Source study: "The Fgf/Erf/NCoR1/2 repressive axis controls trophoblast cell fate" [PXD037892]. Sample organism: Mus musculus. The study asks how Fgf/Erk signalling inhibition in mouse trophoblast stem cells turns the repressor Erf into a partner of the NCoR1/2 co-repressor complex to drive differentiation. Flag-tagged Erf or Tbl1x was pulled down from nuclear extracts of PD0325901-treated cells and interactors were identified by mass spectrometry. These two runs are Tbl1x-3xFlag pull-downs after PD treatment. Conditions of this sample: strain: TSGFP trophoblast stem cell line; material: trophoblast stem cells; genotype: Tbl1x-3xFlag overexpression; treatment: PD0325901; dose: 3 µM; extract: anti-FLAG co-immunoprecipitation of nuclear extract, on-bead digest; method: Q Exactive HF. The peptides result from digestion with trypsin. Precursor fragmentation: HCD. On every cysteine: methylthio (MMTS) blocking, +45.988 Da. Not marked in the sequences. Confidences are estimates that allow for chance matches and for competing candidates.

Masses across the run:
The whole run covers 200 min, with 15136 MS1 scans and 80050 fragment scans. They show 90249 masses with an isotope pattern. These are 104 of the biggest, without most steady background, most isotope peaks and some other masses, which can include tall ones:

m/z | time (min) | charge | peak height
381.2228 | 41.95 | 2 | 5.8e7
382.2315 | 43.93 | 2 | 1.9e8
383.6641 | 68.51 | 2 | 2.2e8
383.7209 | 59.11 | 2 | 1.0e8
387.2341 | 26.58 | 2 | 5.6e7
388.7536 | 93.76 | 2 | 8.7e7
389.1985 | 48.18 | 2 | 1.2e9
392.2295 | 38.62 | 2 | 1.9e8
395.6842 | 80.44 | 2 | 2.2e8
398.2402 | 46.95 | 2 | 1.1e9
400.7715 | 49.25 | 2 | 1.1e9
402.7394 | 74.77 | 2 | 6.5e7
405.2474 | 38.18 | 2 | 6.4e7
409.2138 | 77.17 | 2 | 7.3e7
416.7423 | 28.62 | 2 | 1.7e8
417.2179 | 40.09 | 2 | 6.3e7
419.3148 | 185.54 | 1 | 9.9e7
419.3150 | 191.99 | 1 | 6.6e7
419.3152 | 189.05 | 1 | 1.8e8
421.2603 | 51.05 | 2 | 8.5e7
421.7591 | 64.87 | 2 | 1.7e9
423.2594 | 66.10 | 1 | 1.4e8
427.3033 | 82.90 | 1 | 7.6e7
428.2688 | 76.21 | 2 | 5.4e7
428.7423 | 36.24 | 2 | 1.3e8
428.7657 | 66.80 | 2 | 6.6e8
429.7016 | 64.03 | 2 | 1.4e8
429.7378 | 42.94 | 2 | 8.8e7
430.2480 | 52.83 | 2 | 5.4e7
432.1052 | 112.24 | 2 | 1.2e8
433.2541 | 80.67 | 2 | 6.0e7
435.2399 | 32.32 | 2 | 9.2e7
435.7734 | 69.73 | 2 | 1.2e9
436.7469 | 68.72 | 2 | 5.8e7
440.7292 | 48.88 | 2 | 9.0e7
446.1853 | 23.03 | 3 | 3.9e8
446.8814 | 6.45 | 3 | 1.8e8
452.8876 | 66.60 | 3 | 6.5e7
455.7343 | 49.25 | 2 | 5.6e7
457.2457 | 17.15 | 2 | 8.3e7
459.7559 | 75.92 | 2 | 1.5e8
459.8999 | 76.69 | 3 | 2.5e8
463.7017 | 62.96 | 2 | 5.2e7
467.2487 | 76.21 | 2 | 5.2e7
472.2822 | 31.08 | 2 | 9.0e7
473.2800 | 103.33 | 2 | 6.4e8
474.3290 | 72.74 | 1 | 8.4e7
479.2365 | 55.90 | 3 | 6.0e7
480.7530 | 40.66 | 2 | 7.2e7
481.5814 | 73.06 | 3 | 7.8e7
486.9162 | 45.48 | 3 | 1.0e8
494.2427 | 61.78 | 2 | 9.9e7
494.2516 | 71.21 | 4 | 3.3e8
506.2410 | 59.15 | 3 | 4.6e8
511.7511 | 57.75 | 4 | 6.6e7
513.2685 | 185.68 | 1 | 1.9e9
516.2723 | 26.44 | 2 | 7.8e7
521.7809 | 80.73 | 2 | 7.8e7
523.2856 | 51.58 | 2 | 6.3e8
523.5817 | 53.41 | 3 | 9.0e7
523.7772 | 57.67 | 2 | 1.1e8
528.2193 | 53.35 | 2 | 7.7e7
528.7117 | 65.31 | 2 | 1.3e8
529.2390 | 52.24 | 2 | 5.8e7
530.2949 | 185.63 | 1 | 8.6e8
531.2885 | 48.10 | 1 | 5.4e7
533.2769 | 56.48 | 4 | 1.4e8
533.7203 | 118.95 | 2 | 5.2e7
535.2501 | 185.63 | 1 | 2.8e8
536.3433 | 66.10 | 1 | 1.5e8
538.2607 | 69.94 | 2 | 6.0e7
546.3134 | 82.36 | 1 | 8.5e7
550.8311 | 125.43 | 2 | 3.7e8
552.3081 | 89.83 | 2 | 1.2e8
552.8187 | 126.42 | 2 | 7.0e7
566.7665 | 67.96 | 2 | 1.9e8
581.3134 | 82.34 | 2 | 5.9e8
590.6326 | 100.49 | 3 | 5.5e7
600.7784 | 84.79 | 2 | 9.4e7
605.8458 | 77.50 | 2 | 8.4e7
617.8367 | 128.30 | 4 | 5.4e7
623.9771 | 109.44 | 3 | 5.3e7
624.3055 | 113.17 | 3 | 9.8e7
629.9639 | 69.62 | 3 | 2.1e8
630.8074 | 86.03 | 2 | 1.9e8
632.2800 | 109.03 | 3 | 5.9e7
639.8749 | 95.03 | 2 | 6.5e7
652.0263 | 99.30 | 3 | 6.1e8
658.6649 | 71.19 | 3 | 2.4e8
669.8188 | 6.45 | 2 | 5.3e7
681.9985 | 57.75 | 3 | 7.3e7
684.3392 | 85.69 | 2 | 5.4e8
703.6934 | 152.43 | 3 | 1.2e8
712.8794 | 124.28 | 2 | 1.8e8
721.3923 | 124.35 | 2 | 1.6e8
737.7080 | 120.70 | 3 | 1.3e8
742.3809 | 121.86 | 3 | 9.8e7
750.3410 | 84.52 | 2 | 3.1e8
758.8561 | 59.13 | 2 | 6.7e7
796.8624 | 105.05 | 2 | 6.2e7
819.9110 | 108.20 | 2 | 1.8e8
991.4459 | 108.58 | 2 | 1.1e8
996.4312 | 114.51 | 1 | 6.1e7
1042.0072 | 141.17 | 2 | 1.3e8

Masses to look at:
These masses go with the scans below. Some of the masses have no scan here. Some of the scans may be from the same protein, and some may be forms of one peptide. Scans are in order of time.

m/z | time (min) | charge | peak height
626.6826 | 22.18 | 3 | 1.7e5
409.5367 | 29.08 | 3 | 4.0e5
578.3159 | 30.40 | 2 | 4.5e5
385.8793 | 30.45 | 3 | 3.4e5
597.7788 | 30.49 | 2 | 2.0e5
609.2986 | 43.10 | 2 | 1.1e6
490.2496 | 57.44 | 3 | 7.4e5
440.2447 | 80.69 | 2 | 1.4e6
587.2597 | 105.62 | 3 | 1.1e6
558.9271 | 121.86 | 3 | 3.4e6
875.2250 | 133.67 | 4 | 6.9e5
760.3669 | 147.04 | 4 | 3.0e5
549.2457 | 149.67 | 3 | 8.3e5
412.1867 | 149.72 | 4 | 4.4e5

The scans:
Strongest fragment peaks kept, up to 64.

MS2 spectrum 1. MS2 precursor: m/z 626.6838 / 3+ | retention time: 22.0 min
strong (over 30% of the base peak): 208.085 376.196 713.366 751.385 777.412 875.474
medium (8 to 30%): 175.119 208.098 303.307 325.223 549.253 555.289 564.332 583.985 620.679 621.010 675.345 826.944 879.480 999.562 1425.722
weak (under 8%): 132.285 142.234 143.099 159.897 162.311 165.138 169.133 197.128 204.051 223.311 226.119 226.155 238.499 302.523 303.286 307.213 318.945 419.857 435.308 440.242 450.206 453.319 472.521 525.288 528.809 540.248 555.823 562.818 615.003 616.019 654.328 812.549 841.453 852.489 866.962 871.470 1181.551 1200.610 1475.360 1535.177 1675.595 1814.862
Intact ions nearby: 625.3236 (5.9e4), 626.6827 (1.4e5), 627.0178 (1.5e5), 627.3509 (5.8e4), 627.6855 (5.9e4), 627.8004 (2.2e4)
Proposed peptide: KPVKPQSSFKPENHVR
How sure: 99%
Other candidates: -
Fragment assignments: 751.39 = y6 | 713.37 = y12²⁺ | 875.47 = y15²⁺ | 777.41 = y13²⁺ | 376.20 = y6²⁺ | 621.01 = precursor-NH3³⁺ | 999.56 = b9 | 583.99 = y15³⁺ | 826.94 = y14²⁺ | 564.33 = b10²⁺ | 1425.72 = y12 | 879.48 = y7 | 325.22 = b3 | 675.35 = int. PQSSFK | 175.12 = y1 | 620.68 = precursor-H2O³⁺ | 307.21 = b3-H2O | 866.96 = y15-NH3²⁺ | 169.13 = int. PV-CO | 197.13 = int. PV | 525.29 = y4 | 226.16 = b2 | 226.12 = int. PQ | 654.33 = y5 | 555.82 = b10-NH3²⁺ | 1200.61 = y10 | 453.32 = b4 | 435.31 = b4-H2O | 852.49 = b8 | 440.24 = y7²⁺

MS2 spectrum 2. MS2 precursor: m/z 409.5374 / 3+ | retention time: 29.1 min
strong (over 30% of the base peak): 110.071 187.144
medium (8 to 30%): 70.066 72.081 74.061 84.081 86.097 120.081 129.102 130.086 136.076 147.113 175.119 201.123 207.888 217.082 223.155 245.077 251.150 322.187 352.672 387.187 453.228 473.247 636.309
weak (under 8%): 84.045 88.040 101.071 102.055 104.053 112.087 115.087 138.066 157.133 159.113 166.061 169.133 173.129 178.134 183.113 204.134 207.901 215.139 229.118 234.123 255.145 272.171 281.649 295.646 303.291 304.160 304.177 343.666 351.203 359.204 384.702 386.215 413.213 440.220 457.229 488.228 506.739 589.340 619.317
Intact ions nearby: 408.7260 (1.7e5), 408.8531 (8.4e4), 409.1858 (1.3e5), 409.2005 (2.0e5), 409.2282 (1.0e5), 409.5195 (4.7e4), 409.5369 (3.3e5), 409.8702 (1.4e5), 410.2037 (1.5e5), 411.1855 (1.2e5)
Proposed peptide: HIAMHYSNPR at M+1
How sure: 90%
Other candidates: -
Fragment assignments: 110.07 = immonium H | 86.10 = immonium L/I | 136.08 = immonium Y | 473.25 = y4 | 223.16 = a2 | 453.23 = b4 | 387.19 = y6²⁺ | 251.15 = b2 | 70.07 = immonium P | 636.31 = y5 | 322.19 = b3 | 175.12 = y1 | 255.15 = y2-NH3 | 272.17 = y2 | 295.65 = b5²⁺ | 304.18 = b3-H2O | 104.05 = immonium M | 488.23 = y8²⁺ | 386.22 = y3 | 112.09 = immonium R-NH3

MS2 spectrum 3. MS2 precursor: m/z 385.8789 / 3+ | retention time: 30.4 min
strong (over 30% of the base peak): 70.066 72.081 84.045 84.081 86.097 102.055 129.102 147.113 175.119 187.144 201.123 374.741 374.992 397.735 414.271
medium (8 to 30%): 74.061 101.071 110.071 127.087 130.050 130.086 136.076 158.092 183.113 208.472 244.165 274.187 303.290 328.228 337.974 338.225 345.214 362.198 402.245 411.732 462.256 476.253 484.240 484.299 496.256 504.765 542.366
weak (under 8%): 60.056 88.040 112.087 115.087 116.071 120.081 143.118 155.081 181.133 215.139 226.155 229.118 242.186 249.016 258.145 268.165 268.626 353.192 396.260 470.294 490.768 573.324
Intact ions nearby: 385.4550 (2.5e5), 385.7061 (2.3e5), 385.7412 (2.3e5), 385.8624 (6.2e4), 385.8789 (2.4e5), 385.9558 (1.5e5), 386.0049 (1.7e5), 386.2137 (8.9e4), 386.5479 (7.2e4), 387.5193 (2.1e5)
Proposed peptide: KEEPVEVTPK
How sure: 98%
Other candidates: -
Fragment assignments: 129.10 = y1-H2O | 72.08 = immonium V | 84.05 = immonium E-H2O | 102.06 = immonium E | 70.07 = immonium P | 84.08 = immonium K-NH3 | 147.11 = y1 | 244.17 = y2 | 130.09 = y1-NH3 | 74.06 = y1²⁺ | 484.24 = b4 | 345.21 = y3 | 496.26 = b9-H2O²⁺ | 226.16 = y2-H2O | 573.32 = y5 | 258.15 = b2

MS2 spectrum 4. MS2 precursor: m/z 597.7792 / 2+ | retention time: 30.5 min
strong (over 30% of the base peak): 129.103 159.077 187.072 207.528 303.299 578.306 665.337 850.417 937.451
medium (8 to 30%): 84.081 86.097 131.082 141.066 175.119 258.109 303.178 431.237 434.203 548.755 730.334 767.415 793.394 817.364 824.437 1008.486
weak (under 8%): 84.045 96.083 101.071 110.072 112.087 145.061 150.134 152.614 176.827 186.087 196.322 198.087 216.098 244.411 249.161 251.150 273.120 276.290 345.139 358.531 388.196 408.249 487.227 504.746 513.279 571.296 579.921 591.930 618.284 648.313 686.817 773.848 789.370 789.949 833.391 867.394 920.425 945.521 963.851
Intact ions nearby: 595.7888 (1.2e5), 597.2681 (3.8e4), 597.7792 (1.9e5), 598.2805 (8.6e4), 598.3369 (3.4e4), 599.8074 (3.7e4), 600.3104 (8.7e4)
Proposed peptide: GEASGQSFQQR
How sure: 99%
Other candidates: -
Fragment assignments: 187.07 = b2 | 665.34 = y5 | 937.45 = y8 | 159.08 = a2 | 850.42 = y7 | 578.31 = y4 | 258.11 = b3 | 1008.49 = y9 | 175.12 = y1 | 793.39 = y6 | 431.24 = y3 | 303.18 = y2 | 186.09 = int. GQ | 833.39 = y7-NH3 | 504.75 = y9²⁺ | 345.14 = b4 | 920.43 = y8-NH3 | 145.06 = int. SG | 648.31 = y5-NH3 | 273.12 = int. SGQ | 101.07 = immonium Q | 84.05 = immonium E-H2O | 388.20 = y6-H2O²⁺ | 198.09 = int. QS-H2O | 216.10 = int. QS | 112.09 = immonium R-NH3

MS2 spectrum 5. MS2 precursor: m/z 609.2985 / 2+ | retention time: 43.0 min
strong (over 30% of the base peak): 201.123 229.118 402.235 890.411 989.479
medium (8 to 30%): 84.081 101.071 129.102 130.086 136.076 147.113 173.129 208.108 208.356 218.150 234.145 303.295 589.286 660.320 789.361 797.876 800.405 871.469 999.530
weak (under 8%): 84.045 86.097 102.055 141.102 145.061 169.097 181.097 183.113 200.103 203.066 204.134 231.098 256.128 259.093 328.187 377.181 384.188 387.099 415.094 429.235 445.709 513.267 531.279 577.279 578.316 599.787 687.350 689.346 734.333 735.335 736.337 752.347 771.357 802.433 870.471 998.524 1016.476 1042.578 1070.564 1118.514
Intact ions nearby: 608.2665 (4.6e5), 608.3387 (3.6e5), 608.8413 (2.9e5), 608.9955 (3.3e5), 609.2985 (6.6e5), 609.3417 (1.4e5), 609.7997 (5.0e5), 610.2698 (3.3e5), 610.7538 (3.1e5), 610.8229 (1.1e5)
Proposed peptide: VEVTEEEPASK
How sure: 99%
Other candidates: -
Fragment assignments: 229.12 = b2 | 201.12 = a2 | 890.41 = y8 | 402.24 = y4 | 989.48 = y9 | 789.36 = y7 | 129.10 = y1-H2O | 147.11 = y1 | 660.32 = y6 | 84.08 = immonium K-NH3 | 130.09 = y1-NH3 | 234.15 = y2 | 102.06 = immonium E | 513.27 = y5-H2O | 84.05 = immonium E-H2O | 531.28 = y5 | 328.19 = b3 | 771.36 = y7-H2O | 169.10 = int. PA | 231.10 = int. TE | 141.10 = int. PA-CO | 1118.51 = y10 | 256.13 = int. PAS | 445.71 = y8²⁺ | 259.09 = int. EE | 429.24 = b4

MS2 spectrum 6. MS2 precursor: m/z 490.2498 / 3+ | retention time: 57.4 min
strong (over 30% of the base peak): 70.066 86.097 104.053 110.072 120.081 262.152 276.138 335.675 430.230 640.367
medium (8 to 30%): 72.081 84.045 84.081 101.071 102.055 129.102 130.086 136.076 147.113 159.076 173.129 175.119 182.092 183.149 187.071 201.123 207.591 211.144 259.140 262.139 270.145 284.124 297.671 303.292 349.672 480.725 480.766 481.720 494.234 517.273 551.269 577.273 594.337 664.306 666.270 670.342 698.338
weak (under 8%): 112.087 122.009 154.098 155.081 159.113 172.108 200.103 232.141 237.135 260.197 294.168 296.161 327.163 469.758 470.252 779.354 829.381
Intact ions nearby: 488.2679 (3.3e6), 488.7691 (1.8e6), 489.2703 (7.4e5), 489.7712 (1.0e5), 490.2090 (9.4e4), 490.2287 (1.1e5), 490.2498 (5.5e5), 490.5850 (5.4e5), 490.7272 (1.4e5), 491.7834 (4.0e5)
Proposed peptide: RHEQFMPIPADK
How sure: 99%
Other candidates: -
Fragment assignments: 430.23 = y4 | 276.14 = b4²⁺ | 120.08 = immonium F | 86.10 = immonium L/I | 70.07 = immonium P | 104.05 = immonium M | 110.07 = immonium H | 640.37 = y6 | 349.67 = b5²⁺ | 698.34 = b5 | 551.27 = b4 | 129.10 = y1-H2O | 187.07 = int. AD | 159.08 = int. AD-CO | 183.15 = int. PI-CO | 147.11 = y1 | 284.12 = int. PAD | 101.07 = immonium Q | 670.34 = a5 | 262.14 = y2 | 84.08 = immonium K-NH3 | 102.06 = immonium E | 84.05 = immonium E-H2O | 211.14 = int. PI | 130.09 = y1-NH3 | 112.09 = immonium R-NH3 | 829.38 = b6 | 294.17 = b2

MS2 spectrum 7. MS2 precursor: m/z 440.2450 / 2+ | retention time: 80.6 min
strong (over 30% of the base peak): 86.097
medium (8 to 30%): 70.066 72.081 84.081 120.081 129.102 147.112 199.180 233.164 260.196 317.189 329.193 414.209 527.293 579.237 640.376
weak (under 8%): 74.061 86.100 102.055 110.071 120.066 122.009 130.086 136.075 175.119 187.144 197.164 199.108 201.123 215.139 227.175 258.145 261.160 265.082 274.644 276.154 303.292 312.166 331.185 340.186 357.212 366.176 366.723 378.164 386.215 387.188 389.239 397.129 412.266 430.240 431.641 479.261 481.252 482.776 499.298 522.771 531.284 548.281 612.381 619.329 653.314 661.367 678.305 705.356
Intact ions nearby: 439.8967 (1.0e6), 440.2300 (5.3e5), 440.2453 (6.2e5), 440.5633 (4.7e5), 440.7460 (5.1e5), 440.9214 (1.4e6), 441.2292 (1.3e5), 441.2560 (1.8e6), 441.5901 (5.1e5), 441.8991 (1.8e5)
Proposed peptide: no peptide assigned
Seems to contain ions of: RGAEIIVCTPGR (3+, m/z 439.90): 175.12 = y1 | 329.19 = y3 | 414.21 = b4 | 430.24 = y4 | 527.29 = b5 | 579.24 = y5 | 640.38 = b6 | 678.31 = y6

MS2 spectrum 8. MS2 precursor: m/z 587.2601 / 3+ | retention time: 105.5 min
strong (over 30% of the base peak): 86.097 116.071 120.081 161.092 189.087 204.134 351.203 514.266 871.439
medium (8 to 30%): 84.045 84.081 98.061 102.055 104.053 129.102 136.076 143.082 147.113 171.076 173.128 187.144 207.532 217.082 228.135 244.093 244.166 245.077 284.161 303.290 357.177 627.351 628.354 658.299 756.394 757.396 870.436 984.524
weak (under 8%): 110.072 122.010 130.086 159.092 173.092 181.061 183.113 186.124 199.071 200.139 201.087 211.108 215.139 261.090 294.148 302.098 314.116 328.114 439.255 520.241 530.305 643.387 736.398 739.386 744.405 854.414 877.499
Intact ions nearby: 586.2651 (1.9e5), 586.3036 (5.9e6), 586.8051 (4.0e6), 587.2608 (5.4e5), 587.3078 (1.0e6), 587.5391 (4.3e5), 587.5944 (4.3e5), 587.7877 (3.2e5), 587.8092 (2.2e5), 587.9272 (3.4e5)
Proposed peptide: DETVSDCSPHIANIGR
How sure: 90%
Other candidates: -
Fragment assignments: 86.10 = immonium L/I | 102.06 = immonium E | 245.08 = b2 | 658.30 = y12²⁺ | 217.08 = a2 | 84.05 = immonium E-H2O | 439.26 = y8²⁺ | 530.31 = y5 | 328.11 = b3-H2O | 110.07 = immonium H | 877.50 = y8 | 643.39 = y6

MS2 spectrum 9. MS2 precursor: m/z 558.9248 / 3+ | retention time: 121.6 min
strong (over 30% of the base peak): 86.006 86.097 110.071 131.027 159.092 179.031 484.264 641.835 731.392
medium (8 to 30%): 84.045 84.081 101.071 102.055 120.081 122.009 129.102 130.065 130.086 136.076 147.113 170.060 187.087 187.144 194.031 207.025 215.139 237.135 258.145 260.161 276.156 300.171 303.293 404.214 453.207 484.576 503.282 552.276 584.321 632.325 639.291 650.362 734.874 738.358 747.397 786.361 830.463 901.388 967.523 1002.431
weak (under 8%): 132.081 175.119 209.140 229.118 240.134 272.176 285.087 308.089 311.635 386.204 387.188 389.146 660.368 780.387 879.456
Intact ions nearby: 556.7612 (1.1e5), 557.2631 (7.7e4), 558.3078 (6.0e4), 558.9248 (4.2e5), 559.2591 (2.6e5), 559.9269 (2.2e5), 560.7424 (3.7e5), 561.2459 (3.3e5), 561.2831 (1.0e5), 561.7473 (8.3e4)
Proposed peptide: GCWDSIHVVEVQEK
How sure: 99%
Other candidates: -
Fragment assignments: 159.09 = immonium W | 86.10 = immonium L/I | 179.03 = a2 | 731.39 = y6 | 110.07 = immonium H | 641.84 = y11²⁺ | 484.26 = y8²⁺ | 830.46 = y7 | 734.87 = y12²⁺ | 147.11 = y1 | 129.10 = y1-H2O | 258.15 = y2-H2O | 632.33 = y5 | 503.28 = y4 | 967.52 = y8 | 276.16 = y2 | 84.08 = immonium K-NH3 | 207.03 = b2 | 84.05 = immonium E-H2O | 101.07 = immonium Q | 453.21 = int. DSIH | 130.09 = y1-NH3 | 102.06 = immonium E | 584.32 = y10²⁺ | 237.14 = int. HV | 404.21 = y3 | 387.19 = y3-NH3 | 209.14 = int. HV-CO | 386.20 = y3-H2O | 389.15 = int. WDS | 229.12 = int. VE

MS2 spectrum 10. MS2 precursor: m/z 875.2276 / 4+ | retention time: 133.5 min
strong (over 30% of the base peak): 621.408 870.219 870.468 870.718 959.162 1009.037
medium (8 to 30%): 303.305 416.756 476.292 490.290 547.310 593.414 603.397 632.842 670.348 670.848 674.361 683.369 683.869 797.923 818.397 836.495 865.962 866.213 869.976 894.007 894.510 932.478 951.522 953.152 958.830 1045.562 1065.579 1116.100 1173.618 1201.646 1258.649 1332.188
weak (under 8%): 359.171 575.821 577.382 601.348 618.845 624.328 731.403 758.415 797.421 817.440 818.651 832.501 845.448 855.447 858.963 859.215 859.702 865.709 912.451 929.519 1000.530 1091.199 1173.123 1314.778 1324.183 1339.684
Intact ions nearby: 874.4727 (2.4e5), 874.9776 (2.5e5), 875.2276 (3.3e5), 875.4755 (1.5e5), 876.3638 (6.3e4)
Proposed peptide: none found

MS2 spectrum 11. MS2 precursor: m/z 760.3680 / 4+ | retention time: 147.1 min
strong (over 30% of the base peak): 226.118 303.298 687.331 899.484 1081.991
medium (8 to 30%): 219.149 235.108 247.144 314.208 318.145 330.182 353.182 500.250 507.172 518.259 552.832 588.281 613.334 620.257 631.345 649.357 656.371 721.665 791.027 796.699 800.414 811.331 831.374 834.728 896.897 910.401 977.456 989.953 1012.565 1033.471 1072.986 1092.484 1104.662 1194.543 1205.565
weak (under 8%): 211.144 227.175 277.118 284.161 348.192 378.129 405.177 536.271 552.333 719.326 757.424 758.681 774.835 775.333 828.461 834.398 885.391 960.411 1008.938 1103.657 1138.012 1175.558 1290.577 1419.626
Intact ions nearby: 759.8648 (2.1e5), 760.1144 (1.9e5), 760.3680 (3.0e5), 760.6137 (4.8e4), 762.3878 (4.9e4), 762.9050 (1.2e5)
Proposed peptide: TSFSLLPQPSSVMLEEDHKVEESCAVK at M+2
How sure: 99%
Other candidates: -
Fragment assignments: 1081.99 = y19²⁺ | 1194.54 = y21²⁺ | 896.90 = y15²⁺ | 834.73 = y22³⁺ iso1 | 831.37 = y14²⁺ | 631.35 = b6-H2O | 796.70 = y21³⁺ | 314.21 = int. SLL | 330.18 = int. FSL-H2O | 1072.99 = y19-H2O²⁺ | 318.15 = b3-H2O | 1033.47 = y18²⁺ | 721.67 = y19³⁺ | 989.95 = y17²⁺ | 649.36 = b6 | 910.40 = y8 | 518.26 = b5-H2O | 588.28 = y10²⁺ | 811.33 = y7 | 536.27 = b5 | 348.19 = int. FSL | 405.18 = b4-H2O | 775.33 = y13²⁺ iso1 | 1419.63 = y12 | 834.40 = y22³⁺ | 1175.56 = y10 | 774.84 = y13²⁺ | 1290.58 = y11

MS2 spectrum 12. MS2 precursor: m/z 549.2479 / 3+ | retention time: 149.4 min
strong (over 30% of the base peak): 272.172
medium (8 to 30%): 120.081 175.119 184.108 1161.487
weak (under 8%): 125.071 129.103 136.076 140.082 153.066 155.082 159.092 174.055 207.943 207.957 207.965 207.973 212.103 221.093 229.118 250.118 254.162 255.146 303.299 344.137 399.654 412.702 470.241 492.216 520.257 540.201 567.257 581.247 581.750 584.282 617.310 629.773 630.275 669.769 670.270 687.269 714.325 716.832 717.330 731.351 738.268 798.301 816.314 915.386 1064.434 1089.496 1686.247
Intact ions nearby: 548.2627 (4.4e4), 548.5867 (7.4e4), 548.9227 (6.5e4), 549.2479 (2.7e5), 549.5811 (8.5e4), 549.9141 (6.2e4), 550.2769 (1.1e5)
Proposed peptide: NPPGFAFVEFEDPR and an aluminium ion in place of three protons (+23.958 Da), position not fixed by the fragments
How sure: 90%
Other candidates: -
Fragment assignments: 272.17 = y2 | 120.08 = immonium F | 184.11 = a2 | 175.12 = y1 | 816.31 = y6 | 540.20 = y4 | 687.27 = y5 | 731.35 = b7 | 344.14 = y5²⁺ | 212.10 = b2 | 798.30 = y6-H2O | 255.15 = y2-NH3 | 714.33 = b7-NH3 | 399.65 = y6-H2O²⁺ | 567.26 = b6-NH3 | 254.16 = y2-H2O | 617.31 = int. PPGFAF | 584.28 = b6 | 470.24 = int. PPGFA | 155.08 = int. PG | 1089.50 = b10-NH3 | 915.39 = y7 | 229.12 = int. VE | 520.26 = int. PGFAF

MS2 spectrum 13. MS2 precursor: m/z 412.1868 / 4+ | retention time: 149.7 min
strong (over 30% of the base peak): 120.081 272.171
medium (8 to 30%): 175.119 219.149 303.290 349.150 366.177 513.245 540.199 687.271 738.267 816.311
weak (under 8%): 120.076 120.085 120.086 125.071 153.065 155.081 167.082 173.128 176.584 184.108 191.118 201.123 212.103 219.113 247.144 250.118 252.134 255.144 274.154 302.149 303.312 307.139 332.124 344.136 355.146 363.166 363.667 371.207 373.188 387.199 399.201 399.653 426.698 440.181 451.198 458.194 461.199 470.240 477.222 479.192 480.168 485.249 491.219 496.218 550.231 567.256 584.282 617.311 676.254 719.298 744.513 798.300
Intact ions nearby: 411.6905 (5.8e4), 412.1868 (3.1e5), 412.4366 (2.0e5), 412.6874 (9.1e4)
Same neutral mass as scan 12, at another charge and at about the same time. The peaks in common include that scan's b2, b6, y1, y2, y4, y5, y5²⁺ and y6.
Proposed peptide: NPPGFAFVEFEDPR plus an aluminium ion in place of three protons (+23.958 Da), site not determined
How sure: 90%
Other candidates: -
Fragment assignments: 120.08 = immonium F | 272.17 = y2 | 219.15 = int. FV-CO | 366.18 = b4 | 513.25 = b5 | 175.12 = y1 | 540.20 = y4 | 816.31 = y6 | 349.15 = b4-NH3 | 687.27 = y5 | 798.30 = y6-H2O | 496.22 = b5-NH3 | 191.12 = int. FA-CO | 399.20 = int. PPGF | 184.11 = a2 | 344.14 = y5²⁺ | 212.10 = b2 | 399.65 = y6-H2O²⁺ | 247.14 = int. FV | 485.25 = a5 | 252.13 = int. PPG | 219.11 = int. FA | 458.19 = y7²⁺ | 584.28 = b6 | 470.24 = int. PPGFA | 373.19 = int. PGFA | 302.15 = int. PGF | 255.14 = y2-NH3 | 155.08 = int. PG | 617.31 = int. PPGFAF | 387.20 = y3

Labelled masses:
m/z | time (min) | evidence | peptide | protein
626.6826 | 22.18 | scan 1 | KPVKPQSSFKPENHVR | Prrc2c
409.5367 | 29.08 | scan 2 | HIAMHYSNPR at M+1 | -
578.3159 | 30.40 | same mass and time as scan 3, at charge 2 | KEEPVEVTPK | Surf6
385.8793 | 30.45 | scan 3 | KEEPVEVTPK | Surf6
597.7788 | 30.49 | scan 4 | GEASGQSFQQR | Zcchc8
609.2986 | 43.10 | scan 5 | VEVTEEEPASK | Surf6
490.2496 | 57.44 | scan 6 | RHEQFMPIPADK | Prrc2c
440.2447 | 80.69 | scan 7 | unknown | -
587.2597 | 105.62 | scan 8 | DETVSDCSPHIANIGR | Capzb
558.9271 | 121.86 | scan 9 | GCWDSIHVVEVQEK | Capzb
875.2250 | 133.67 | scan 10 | unknown | -
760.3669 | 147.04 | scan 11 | TSFSLLPQPSSVMLEEDHKVEESCAVK at M+2 | Zcchc8
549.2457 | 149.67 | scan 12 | NPPGFAFVEFEDPR with an aluminium ion in place of three protons (+23.958 Da); the site is not settled | Srsf7 (or a close relative)
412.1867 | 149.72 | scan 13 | NPPGFAFVEFEDPR + an aluminium ion in place of three protons (+23.958 Da) (site open) | Srsf7 (or a close relative)

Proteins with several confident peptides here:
- Scans 1 and 6: 2 peptides of Protein PRRC2C (Prrc2c, Q3TLH4). These scans cover residues 1270-1285 and 1366-1377 of its 2846 residues.
- Scans 3 and 5: 2 peptides of Surfeit locus protein 6 (Surf6, P70279). These scans cover residues 172-181 and 197-207 of its 355 residues.
- Scans 4 and 11: 2 peptides of Zinc finger CCHC domain-containing protein 8 (Zcchc8, Q9CYA6). These scans cover residues 137-163 and 266-276 of its 709 residues.
- Scans 8 and 9: 2 peptides of F-actin-capping protein subunit beta (Capzb, P47757). These scans cover residues 146-159 and 200-215 of its 277 residues.